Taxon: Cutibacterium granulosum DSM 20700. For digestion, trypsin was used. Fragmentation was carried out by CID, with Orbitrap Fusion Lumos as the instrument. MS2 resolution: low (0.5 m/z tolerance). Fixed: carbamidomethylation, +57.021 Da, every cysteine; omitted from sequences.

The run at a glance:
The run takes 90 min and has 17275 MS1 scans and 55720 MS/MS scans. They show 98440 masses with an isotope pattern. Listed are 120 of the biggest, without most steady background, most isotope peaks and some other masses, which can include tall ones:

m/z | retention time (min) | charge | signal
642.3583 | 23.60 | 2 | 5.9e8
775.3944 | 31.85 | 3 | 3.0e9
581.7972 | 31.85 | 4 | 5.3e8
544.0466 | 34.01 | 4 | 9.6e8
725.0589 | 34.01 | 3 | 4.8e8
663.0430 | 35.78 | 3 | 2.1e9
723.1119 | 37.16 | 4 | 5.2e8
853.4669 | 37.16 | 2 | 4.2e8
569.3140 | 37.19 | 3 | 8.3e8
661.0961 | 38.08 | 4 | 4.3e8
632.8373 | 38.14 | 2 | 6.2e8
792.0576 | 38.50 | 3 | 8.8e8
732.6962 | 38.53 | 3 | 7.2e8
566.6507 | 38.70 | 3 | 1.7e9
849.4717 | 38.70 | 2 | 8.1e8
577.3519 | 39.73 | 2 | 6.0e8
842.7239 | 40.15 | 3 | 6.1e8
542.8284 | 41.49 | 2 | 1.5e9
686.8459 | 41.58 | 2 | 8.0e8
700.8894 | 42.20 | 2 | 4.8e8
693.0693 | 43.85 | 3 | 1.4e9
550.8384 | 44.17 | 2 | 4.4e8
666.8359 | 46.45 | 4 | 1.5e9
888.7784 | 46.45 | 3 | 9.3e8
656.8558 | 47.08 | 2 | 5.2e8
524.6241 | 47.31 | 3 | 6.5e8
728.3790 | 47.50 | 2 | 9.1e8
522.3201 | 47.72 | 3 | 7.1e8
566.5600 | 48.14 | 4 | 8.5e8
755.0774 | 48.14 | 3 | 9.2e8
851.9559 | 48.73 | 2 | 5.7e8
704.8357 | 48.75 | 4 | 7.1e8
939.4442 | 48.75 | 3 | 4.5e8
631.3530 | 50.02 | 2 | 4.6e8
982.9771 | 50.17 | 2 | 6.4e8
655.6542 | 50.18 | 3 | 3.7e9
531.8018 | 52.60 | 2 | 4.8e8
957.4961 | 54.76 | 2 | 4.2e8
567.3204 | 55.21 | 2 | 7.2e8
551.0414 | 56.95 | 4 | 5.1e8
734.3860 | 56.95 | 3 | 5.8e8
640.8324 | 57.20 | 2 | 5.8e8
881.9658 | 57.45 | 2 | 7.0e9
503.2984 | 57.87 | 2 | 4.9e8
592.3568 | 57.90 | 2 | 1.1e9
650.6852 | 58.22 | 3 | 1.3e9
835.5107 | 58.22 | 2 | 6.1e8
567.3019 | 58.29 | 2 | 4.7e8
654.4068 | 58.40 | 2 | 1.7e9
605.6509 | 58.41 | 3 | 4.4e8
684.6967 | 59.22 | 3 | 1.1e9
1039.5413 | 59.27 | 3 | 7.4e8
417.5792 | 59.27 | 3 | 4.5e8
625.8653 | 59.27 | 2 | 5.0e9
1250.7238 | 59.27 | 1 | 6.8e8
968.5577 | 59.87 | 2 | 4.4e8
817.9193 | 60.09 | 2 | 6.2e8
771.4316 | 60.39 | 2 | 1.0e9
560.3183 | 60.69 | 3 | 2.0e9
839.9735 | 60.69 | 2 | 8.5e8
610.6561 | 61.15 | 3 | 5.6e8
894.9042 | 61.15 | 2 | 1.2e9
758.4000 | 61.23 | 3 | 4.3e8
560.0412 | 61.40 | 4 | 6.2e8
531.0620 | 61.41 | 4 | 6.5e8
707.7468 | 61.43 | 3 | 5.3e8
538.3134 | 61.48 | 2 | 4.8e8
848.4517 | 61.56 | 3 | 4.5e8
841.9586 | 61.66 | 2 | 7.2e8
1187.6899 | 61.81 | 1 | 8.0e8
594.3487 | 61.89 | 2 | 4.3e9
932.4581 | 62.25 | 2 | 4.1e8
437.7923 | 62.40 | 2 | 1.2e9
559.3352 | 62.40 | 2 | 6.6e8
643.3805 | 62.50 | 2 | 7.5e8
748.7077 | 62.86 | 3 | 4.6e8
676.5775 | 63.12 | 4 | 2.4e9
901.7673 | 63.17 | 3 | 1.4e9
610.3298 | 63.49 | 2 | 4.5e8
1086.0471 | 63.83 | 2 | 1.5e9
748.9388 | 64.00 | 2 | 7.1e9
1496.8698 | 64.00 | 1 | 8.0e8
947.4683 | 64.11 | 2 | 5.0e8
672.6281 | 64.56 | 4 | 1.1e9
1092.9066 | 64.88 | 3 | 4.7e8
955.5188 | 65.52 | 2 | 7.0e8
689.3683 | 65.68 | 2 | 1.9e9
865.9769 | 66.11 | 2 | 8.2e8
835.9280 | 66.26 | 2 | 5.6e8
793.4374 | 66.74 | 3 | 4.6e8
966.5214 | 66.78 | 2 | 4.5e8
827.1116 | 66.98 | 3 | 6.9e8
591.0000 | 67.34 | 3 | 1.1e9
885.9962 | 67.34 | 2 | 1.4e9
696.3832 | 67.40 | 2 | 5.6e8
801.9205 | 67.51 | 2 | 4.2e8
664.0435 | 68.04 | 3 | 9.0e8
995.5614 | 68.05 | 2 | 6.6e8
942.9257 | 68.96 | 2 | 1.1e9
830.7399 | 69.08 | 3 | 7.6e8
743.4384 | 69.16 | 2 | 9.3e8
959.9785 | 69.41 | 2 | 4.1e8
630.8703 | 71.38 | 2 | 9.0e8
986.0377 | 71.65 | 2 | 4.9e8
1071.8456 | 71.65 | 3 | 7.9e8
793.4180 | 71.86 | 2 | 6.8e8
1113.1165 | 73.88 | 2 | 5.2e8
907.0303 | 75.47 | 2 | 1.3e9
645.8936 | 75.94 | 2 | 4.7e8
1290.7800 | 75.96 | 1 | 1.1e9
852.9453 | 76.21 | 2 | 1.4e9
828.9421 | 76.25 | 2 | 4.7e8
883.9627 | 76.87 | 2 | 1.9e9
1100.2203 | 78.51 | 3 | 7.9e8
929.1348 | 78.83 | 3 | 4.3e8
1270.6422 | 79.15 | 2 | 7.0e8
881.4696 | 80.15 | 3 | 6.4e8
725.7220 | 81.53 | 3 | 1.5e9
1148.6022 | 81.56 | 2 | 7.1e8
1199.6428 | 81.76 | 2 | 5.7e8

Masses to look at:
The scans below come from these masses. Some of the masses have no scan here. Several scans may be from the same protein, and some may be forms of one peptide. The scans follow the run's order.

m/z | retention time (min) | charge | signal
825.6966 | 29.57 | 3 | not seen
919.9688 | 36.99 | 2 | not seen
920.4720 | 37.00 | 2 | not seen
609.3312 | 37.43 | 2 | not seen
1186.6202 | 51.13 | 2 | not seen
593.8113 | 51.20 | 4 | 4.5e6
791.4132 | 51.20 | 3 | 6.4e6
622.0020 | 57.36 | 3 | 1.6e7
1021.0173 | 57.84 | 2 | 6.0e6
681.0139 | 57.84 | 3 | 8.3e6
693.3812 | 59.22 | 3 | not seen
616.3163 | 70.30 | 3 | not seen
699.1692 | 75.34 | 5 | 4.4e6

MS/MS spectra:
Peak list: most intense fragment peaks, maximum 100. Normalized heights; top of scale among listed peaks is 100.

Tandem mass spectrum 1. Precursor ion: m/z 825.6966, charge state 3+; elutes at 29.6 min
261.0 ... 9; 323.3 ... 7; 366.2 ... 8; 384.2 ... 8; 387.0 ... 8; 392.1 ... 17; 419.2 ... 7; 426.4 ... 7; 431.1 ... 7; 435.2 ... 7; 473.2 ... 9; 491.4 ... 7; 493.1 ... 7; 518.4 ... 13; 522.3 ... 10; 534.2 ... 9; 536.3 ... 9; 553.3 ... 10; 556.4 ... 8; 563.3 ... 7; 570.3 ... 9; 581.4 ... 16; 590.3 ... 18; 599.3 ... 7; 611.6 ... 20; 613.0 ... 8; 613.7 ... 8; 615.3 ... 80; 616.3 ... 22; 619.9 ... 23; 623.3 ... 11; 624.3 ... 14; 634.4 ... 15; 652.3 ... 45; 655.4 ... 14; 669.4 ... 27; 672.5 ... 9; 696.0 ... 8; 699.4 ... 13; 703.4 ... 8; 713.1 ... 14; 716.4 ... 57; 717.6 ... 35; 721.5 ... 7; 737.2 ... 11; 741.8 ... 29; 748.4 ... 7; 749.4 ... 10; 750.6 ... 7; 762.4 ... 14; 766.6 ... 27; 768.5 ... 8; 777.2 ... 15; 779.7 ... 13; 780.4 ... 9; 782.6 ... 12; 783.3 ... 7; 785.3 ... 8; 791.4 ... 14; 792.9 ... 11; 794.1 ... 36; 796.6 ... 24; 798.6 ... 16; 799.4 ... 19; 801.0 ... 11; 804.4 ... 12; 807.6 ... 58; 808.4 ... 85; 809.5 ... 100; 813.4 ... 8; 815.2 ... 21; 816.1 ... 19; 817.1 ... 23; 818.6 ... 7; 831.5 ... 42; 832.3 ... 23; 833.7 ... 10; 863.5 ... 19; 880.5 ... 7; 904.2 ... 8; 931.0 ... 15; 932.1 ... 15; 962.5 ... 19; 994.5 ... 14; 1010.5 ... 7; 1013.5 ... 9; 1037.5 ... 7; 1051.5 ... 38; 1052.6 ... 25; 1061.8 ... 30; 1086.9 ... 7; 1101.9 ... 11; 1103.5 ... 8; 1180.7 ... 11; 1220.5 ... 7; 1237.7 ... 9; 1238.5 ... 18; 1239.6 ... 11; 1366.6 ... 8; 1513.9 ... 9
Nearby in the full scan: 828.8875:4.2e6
Sequence: NCGSHLGHVFEGEGYDTPTNQR [99%]
From: peptide-methionine (R)-S-oxide reductase (H641_01206, U1GNJ8)
Assignments: 615.3 -> y(5); 716.4 -> y(6); 652.3 -> b(6)-NH3; 831.5 -> y(7); 1051.5 -> y(9); 669.4 -> b(6); 1052.6 -> y(9) isotope; 832.3 -> y(7) isotope; 616.3 -> y(5) isotope; 962.5 -> b(9); 863.5 -> b(8); 1238.5 -> b(11); 931.0 -> b(17)++; 994.5 -> y(8); 713.1 -> b(13)++; 699.4 -> y(6)-NH3; 518.4 -> y(4); 1180.7 -> y(10); 1239.6 -> b(11) isotope; 1513.9 -> y(13); 1237.7 -> y(11); 904.2 -> y(16)++; 813.4 -> y(7)-H2O; 1366.6 -> y(12); 556.4 -> b(5); 880.5 -> b(16)++; 748.4 -> y(13)-H2O++; 419.2 -> b(4)

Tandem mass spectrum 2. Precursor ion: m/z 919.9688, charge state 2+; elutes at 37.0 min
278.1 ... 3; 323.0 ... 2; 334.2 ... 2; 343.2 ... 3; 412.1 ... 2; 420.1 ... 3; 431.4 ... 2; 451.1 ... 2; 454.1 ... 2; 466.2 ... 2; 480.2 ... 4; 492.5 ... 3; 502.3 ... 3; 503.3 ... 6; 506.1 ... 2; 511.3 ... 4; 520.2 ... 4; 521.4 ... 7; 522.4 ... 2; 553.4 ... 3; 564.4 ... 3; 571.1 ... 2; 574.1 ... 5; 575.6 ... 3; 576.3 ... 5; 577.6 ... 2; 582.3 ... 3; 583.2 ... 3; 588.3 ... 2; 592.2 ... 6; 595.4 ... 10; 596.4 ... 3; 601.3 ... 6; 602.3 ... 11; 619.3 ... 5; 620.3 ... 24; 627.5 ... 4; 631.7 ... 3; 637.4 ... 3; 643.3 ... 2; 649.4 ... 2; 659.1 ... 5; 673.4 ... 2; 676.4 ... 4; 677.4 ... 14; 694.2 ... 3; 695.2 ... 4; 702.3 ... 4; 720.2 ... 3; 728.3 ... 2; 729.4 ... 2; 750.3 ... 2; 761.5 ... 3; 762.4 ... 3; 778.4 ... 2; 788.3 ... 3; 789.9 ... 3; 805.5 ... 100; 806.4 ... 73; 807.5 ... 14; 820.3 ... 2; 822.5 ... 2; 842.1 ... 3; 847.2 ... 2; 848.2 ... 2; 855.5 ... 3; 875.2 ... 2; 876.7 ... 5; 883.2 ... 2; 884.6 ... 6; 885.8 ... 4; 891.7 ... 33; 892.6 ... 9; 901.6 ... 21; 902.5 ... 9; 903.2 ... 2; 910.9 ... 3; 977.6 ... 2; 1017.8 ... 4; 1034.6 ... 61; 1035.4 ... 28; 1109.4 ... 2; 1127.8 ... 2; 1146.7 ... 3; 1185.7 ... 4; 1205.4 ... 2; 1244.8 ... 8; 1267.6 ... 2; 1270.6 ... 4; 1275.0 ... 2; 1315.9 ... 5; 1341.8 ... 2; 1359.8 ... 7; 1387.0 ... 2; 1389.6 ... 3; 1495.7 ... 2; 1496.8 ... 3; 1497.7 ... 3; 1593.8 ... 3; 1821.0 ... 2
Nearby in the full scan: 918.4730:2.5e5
Sequence: WRHDVQPDPALTTFR [99%]
From: Molybdopterin molybdenumtransferase (L860_08495, A0A9X5R2I2)
Assignments: 805.5 -> y(7); 1034.6 -> b(8); 1035.4 -> b(8) isotope; 620.3 -> y(5)-NH3; 901.6 -> b(7)-H2O; 677.4 -> b(5)-NH3; 602.3 -> b(10)++; 595.4 -> b(4); 1244.8 -> y(11); 1359.8 -> y(12); 480.2 -> b(3); 676.4 -> b(5)-H2O; 343.2 -> b(2); 1497.7 -> y(13) isotope; 1496.8 -> y(13); 596.4 -> b(4) isotope; 637.4 -> y(5); 1127.8 -> y(10)-H2O; 822.5 -> b(6); 1341.8 -> y(12)-H2O

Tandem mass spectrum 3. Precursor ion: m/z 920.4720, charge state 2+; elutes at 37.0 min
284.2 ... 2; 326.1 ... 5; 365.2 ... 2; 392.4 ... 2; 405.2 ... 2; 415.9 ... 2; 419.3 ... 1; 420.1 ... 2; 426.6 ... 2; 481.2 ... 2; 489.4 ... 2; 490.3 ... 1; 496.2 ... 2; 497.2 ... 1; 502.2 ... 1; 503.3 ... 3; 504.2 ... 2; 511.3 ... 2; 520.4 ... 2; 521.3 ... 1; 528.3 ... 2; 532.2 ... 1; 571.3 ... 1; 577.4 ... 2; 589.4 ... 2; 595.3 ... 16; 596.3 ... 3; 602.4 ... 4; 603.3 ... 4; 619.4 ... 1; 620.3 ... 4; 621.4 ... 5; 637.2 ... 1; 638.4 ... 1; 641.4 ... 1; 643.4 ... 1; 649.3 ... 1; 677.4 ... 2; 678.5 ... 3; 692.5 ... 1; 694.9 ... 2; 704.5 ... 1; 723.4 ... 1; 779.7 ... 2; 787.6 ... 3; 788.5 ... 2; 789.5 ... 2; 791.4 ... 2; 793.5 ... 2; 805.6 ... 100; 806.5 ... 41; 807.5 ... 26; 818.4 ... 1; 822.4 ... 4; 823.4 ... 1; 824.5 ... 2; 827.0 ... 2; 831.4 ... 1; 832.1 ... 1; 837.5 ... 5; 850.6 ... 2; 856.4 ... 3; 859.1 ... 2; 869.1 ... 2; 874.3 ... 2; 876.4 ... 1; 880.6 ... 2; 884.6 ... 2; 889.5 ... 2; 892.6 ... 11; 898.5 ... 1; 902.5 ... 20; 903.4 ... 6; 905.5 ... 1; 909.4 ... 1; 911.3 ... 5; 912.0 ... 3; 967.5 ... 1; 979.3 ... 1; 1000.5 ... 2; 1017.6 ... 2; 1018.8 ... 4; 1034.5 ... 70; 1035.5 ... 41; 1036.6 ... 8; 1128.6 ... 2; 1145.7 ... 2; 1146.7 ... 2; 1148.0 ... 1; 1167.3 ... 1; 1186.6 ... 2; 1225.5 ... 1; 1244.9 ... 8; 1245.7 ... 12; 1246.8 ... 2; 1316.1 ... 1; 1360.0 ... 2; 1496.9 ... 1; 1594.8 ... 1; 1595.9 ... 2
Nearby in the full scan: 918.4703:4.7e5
Sequence: WRHDVQPDPALTTFR at M+1 [99%]
From: Molybdopterin molybdenumtransferase (L860_08495, A0A9X5R2I2)
Assignments: 805.6 -> y(7); 1034.5 -> b(8); 1035.5 -> b(8) isotope; 806.5 -> y(7) isotope; 902.5 -> b(7)-NH3; 595.3 -> b(4); 1244.9 -> y(11); 326.1 -> b(2)-NH3; 822.4 -> b(6); 620.3 -> y(5)-NH3; 787.6 -> y(7)-H2O; 596.3 -> b(4) isotope; 1017.6 -> y(9); 577.4 -> b(4)-H2O; 1145.7 -> y(10); 1128.6 -> y(10)-NH3; 677.4 -> b(5)-NH3; 823.4 -> b(6) isotope

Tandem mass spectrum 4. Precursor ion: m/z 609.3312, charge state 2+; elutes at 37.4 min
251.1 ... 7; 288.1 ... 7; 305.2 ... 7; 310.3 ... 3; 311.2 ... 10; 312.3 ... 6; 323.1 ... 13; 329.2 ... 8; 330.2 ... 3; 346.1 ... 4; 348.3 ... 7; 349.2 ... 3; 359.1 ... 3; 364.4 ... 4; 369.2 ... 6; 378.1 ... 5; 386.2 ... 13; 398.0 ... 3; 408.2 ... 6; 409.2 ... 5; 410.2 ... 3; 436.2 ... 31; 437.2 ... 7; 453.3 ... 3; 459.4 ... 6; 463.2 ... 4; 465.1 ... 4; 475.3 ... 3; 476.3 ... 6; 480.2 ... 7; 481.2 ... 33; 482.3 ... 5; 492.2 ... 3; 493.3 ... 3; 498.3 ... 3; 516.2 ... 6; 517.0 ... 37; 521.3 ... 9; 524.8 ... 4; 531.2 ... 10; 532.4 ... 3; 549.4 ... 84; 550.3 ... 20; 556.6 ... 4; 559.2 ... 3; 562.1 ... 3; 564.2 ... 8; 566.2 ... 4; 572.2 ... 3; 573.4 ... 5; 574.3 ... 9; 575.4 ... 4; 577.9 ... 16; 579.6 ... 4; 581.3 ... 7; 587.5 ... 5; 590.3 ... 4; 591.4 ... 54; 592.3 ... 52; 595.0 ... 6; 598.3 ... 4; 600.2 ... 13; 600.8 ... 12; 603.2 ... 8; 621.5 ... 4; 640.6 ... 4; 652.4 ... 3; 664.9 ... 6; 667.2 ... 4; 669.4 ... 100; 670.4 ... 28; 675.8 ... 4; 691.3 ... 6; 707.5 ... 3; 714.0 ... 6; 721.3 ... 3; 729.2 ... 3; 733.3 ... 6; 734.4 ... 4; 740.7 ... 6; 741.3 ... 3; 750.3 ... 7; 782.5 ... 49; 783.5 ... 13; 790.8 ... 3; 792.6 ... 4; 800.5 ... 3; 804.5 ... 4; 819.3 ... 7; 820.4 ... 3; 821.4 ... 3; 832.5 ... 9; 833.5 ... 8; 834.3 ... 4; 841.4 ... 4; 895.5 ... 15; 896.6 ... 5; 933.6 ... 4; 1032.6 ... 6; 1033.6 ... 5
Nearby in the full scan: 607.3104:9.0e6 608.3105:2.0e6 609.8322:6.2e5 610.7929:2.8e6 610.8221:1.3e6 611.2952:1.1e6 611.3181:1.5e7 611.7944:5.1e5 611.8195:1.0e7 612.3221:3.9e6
Sequence: GQHLLPWPNR [99%]
From: Aldose 1-epimerase (H641_00991, U1GJP7)
Assignments: 669.4 -> y(5); 549.4 -> b(5); 782.5 -> y(6); 517.0 -> y(8)++; 436.2 -> b(4); 670.4 -> y(5) isotope; 550.3 -> b(5) isotope; 895.5 -> y(7); 600.2 -> prec-H2O++; 783.5 -> y(6) isotope; 323.1 -> b(3); 386.2 -> y(3); 832.5 -> b(7); 437.2 -> b(4) isotope; 305.2 -> b(3)-H2O; 1032.6 -> y(8); 369.2 -> y(3)-NH3; 896.6 -> y(7) isotope

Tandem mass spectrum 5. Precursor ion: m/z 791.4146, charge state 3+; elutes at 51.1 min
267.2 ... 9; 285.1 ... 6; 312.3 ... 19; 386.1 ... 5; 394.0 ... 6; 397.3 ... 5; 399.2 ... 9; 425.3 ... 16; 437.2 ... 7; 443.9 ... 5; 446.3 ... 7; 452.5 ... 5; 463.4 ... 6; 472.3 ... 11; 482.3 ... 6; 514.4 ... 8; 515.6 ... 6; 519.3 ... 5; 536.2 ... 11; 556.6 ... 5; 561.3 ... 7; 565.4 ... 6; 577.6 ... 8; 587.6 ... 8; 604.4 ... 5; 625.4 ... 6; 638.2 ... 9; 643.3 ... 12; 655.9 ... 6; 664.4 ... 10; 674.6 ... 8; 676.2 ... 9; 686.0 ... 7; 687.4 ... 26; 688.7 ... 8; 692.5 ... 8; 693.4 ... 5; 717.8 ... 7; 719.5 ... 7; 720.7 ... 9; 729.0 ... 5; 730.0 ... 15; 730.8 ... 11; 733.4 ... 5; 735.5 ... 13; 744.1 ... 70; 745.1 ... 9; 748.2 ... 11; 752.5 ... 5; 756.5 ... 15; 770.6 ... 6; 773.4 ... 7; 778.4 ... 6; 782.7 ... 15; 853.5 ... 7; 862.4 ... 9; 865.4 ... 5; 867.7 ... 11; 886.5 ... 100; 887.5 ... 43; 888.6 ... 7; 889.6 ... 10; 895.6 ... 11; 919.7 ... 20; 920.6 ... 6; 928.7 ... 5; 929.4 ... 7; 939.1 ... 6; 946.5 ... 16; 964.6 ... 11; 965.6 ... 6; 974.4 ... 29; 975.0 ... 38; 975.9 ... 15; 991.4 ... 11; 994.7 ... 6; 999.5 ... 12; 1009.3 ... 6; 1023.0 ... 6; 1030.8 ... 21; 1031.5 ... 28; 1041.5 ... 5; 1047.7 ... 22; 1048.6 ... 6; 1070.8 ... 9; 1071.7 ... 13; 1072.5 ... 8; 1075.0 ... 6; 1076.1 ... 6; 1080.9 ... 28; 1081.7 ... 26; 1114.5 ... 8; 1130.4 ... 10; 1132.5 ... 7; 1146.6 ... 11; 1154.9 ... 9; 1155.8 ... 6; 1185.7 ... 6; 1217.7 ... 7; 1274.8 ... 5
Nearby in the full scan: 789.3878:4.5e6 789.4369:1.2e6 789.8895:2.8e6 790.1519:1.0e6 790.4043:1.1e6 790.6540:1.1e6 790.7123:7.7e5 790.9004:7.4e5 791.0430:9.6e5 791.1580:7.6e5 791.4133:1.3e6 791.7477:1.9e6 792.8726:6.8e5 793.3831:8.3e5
Sequence: IVVIGTGN[+0.9840]GHSHEAIPDLDVTAR [85%]
From: Molybdopterin molybdenumtransferase (L860_08495, A0A9X5R2I2)
Assignments: 886.5 -> y(8); 744.1 -> b(15)++; 887.5 -> y(8) isotope; 974.4 -> y(19)++; 1080.9 -> y(21)++; 687.4 -> b(14)++; 312.3 -> b(3); 425.3 -> b(4); 1071.7 -> y(21)-H2O++; 999.5 -> y(9); 895.6 -> y(17)++; 1130.4 -> y(22)++; 676.2 -> b(20)+++; 1070.8 -> y(10); 674.6 -> y(6); 587.6 -> b(12)++; 446.3 -> y(4); 561.3 -> y(5); 565.4 -> b(6)-H2O; 482.3 -> b(5)

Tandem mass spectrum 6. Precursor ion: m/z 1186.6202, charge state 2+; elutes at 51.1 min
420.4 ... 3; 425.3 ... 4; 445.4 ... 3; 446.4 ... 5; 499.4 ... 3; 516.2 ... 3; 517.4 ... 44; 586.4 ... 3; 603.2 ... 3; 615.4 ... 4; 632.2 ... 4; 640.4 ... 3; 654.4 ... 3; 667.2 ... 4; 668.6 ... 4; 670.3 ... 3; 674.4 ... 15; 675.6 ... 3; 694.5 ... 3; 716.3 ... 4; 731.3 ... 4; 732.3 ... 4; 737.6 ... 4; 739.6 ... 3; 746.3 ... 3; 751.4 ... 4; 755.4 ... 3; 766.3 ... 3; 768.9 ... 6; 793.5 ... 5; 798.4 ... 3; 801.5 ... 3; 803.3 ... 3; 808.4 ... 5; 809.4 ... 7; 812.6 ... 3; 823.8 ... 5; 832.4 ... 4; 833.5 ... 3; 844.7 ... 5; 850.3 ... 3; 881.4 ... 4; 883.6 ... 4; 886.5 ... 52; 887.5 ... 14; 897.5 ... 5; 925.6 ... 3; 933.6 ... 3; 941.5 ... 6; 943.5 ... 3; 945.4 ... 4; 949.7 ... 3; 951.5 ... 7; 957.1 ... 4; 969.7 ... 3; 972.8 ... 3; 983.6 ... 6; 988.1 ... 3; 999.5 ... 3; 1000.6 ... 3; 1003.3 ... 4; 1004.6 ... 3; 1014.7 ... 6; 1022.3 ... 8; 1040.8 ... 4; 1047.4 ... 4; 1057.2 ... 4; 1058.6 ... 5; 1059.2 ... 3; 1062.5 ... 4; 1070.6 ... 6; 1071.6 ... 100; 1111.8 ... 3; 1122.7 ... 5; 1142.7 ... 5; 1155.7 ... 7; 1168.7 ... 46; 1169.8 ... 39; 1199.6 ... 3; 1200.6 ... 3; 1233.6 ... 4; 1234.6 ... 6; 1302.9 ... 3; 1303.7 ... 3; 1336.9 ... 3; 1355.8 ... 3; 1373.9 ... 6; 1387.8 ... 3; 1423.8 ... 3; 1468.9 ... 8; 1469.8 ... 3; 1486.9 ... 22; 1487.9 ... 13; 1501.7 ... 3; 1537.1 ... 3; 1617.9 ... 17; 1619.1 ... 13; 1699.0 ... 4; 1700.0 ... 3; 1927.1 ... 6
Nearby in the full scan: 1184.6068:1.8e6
Same neutral mass as scan 5, at another charge and at about the same time. The peaks in common include that scan's y(4), y(6), y(8), y(9) and y(10).
Sequence: IVVIGTGN[+0.9840]GHSHEAIPDLDVTAR [95%]
From: Molybdopterin molybdenumtransferase (L860_08495, A0A9X5R2I2)
Assignments: 1071.6 -> y(21)-H2O++; 886.5 -> y(8); 1486.9 -> b(15); 1617.9 -> y(15); 674.4 -> y(6); 887.5 -> y(8) isotope; 1619.1 -> y(15) isotope; 1487.9 -> b(15) isotope; 1022.3 -> y(20)-H2O++; 1468.9 -> b(15)-H2O; 1155.7 -> b(12)-H2O; 1927.1 -> b(19); 1373.9 -> b(14); 1070.6 -> y(10); 446.4 -> y(4); 1699.0 -> b(17); 737.6 -> b(8)-H2O; 1423.8 -> y(13); 812.6 -> b(9); 1336.9 -> y(12); 755.4 -> b(8); 999.5 -> y(9); 1355.8 -> b(14)-H2O; 675.6 -> y(6) isotope; 949.7 -> b(10); 640.4 -> b(7); 1700.0 -> b(17) isotope; 1302.9 -> b(13)

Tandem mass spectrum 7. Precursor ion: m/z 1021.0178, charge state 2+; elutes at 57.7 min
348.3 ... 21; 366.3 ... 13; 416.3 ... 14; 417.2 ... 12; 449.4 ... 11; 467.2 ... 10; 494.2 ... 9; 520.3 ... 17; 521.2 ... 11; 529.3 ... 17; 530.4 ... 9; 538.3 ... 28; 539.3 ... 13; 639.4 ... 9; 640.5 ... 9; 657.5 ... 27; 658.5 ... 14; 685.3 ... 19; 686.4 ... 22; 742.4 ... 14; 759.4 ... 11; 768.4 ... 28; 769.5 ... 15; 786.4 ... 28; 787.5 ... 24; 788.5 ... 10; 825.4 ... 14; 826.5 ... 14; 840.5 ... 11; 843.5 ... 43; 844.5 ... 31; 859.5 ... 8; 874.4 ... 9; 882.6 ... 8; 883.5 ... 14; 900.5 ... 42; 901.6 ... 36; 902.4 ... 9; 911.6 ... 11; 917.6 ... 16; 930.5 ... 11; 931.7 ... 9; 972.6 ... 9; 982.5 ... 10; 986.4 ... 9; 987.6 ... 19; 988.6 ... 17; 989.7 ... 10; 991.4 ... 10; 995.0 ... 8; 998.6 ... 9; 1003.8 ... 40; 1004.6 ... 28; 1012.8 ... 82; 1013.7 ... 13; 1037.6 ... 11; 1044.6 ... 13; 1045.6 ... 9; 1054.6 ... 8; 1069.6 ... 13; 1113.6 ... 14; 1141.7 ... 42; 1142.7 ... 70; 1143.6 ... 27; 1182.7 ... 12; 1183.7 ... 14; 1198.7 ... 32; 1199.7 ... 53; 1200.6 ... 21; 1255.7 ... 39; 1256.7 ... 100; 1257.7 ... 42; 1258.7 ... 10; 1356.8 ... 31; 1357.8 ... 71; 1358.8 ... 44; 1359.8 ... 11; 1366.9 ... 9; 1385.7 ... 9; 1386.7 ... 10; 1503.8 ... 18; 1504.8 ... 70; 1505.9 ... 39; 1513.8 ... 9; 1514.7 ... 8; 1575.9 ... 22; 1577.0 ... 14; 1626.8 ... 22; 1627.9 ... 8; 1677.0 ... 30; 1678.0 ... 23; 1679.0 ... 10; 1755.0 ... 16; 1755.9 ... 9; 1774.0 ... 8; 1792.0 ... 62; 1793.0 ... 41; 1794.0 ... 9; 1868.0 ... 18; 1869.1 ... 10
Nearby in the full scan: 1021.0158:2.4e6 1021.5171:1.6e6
Sequence: HLDTAFTGGPGGSWQIQLR [99%]
From: Aldose 1-epimerase (H641_00991, U1GJP7)
Assignments: 843.5 -> b(8) or y(6); 1141.7 -> y(10); 900.5 -> b(9); 1255.7 -> y(12); 1198.7 -> y(11); 1356.8 -> y(13); 538.3 -> b(5); 786.4 -> b(7); 768.4 -> b(7)-H2O; 657.5 -> y(5); 348.3 -> b(3)-H2O; 987.6 -> y(8); 685.3 -> b(6); 1503.8 -> y(14); 529.3 -> y(4); 520.3 -> b(5)-H2O; 769.5 -> b(7)-H2O isotope; 826.5 -> y(6)-NH3; 658.5 -> y(5) isotope; 416.3 -> y(3); 825.4 -> b(8)-H2O; 1044.6 -> y(9); 539.3 -> b(5) isotope; 366.3 -> b(3); 930.5 -> y(7); 449.4 -> b(4)-H2O; 467.2 -> b(4); 1045.6 -> y(9) isotope; 639.4 -> y(5)-H2O; 1054.6 -> b(11)

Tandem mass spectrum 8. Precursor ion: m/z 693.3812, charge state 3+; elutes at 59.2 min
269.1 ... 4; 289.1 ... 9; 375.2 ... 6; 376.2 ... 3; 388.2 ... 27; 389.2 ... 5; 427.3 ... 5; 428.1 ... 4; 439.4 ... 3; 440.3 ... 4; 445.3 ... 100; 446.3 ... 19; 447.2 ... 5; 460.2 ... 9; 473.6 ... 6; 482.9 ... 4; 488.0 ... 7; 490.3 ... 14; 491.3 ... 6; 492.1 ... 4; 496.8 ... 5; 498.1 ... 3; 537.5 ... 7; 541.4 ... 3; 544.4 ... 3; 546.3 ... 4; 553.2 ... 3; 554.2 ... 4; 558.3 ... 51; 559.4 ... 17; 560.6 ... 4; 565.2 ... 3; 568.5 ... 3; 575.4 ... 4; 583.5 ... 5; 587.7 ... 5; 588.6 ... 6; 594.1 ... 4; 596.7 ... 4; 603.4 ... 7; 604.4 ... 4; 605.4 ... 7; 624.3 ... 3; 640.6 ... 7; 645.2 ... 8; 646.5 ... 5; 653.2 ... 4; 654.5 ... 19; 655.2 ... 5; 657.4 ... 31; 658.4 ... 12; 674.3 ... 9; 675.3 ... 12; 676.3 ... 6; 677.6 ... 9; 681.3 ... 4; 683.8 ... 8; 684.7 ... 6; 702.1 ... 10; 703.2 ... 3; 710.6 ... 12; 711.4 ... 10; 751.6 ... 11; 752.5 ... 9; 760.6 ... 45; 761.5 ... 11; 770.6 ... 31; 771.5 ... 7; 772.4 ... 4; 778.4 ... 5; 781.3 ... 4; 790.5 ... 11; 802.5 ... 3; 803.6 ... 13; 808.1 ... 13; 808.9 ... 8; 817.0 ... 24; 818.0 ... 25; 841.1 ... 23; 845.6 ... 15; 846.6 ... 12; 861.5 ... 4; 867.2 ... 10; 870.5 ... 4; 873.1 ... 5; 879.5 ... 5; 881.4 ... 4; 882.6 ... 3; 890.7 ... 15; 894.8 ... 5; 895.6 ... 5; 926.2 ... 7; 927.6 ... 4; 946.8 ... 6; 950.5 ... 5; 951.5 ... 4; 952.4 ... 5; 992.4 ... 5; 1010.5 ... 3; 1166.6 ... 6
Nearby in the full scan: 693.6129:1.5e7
Sequence: no confident match

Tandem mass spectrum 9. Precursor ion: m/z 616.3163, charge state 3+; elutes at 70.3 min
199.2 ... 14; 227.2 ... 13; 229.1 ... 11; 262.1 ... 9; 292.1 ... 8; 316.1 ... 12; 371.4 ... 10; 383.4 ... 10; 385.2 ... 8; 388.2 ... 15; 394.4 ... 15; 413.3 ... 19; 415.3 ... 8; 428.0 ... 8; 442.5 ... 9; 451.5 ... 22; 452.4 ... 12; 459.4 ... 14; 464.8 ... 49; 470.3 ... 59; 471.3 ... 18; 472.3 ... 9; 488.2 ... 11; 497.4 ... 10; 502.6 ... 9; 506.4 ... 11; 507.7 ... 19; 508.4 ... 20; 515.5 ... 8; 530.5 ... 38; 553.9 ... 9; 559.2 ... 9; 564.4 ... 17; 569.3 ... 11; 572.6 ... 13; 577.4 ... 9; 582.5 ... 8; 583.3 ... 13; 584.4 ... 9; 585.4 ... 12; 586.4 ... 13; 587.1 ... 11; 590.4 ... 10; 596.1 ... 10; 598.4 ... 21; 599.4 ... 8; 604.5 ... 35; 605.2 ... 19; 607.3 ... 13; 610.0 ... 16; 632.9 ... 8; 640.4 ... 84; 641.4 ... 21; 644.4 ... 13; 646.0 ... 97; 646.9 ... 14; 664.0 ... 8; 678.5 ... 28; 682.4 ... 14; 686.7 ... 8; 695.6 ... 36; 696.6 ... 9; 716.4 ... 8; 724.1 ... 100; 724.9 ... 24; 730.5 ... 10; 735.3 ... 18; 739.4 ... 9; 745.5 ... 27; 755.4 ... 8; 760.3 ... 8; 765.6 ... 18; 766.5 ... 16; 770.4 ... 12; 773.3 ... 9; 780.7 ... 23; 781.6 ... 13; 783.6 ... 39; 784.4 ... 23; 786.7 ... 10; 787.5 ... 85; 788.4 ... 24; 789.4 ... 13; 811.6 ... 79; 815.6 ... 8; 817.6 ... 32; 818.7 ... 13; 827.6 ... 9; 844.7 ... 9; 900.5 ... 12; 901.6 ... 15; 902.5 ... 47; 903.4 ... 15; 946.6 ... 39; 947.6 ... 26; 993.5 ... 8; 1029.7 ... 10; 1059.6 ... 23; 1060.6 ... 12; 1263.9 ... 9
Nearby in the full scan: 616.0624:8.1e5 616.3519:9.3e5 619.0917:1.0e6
Sequence: unassigned

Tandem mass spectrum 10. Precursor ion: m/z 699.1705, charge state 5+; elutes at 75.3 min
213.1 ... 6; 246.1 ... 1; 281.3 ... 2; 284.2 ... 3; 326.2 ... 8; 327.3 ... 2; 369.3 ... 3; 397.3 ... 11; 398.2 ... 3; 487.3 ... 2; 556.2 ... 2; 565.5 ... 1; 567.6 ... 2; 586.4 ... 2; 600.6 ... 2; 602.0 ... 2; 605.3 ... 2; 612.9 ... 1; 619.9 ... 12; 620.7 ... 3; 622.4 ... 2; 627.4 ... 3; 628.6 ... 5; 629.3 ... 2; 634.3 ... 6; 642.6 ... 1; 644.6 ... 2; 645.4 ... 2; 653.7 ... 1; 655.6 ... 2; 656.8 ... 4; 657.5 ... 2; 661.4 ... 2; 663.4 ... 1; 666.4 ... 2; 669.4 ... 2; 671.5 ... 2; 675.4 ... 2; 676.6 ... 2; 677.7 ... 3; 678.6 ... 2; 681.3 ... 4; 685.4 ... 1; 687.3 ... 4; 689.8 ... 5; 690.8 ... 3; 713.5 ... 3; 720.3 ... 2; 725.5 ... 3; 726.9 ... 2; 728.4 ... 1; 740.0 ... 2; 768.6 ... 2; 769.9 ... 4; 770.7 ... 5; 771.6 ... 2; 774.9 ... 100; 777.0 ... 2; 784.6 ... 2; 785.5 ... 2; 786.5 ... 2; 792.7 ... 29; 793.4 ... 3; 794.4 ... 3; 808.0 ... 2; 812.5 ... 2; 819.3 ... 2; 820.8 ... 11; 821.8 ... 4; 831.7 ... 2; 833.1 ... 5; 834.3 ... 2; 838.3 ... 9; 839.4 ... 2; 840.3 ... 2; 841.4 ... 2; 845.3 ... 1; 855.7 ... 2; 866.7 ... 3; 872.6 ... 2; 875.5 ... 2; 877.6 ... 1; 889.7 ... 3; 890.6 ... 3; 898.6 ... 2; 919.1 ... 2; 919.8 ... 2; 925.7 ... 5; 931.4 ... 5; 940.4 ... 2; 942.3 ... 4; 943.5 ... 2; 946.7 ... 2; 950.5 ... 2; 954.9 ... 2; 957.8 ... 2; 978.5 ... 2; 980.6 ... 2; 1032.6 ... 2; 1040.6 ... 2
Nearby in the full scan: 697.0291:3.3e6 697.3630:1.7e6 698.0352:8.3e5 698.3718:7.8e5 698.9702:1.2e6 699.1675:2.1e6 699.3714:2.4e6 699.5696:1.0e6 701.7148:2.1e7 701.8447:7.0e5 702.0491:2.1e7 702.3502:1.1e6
Sequence: LVIAPQDGWPGMLEALLTHHLDAGGMTVHLAAR at M+1 [85%]
From: Aldose 1-epimerase (H641_00991, U1GJP7)
Assignments: 397.3 -> b(4); 326.2 -> b(3); 213.1 -> b(2); 794.4 -> b(8); 398.2 -> b(4) isotope; 666.4 -> y(6)

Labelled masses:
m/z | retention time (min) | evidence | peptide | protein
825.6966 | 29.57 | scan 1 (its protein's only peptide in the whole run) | NCGSHLGHVFEGEGYDTPTNQR | peptide-methionine (R)-S-oxide reductase (U1GNJ8) (rests on one peptide)
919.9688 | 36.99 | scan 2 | WRHDVQPDPALTTFR | Molybdopterin molybdenumtransferase (A0A9X5R2I2)
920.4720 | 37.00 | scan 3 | WRHDVQPDPALTTFR at M+1 | Molybdopterin molybdenumtransferase (A0A9X5R2I2)
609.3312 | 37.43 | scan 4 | GQHLLPWPNR | Aldose 1-epimerase (U1GJP7)
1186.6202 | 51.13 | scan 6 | IVVIGTGN[+0.9840]GHSHEAIPDLDVTAR | Molybdopterin molybdenumtransferase (A0A9X5R2I2)
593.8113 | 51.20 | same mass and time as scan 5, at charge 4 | IVVIGTGN[+0.9840]GHSHEAIPDLDVTAR | Molybdopterin molybdenumtransferase (A0A9X5R2I2)
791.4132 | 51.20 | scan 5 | IVVIGTGN[+0.9840]GHSHEAIPDLDVTAR | Molybdopterin molybdenumtransferase (A0A9X5R2I2)
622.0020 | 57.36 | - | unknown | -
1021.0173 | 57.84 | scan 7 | HLDTAFTGGPGGSWQIQLR | Aldose 1-epimerase (U1GJP7)
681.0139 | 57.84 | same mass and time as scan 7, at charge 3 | HLDTAFTGGPGGSWQIQLR | Aldose 1-epimerase (U1GJP7)
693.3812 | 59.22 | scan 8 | unknown | -
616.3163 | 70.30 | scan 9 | unknown | -
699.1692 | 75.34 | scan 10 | LVIAPQDGWPGMLEALLTHHLDAGGMTVHLAAR at M+1 | Aldose 1-epimerase (U1GJP7)

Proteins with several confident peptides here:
- Scans 2, 3, 5 and 6: 2 peptides of Molybdopterin molybdenumtransferase (L860_08495, A0A9X5R2I2). These scans cover residues 202-224 and 353-367 of its 423 residues.
- Scans 4, 7 and 10: 3 peptides of Aldose 1-epimerase (H641_00991, U1GJP7). These scans cover residues 61-70, 119-151 and 216-234 of its 300 residues.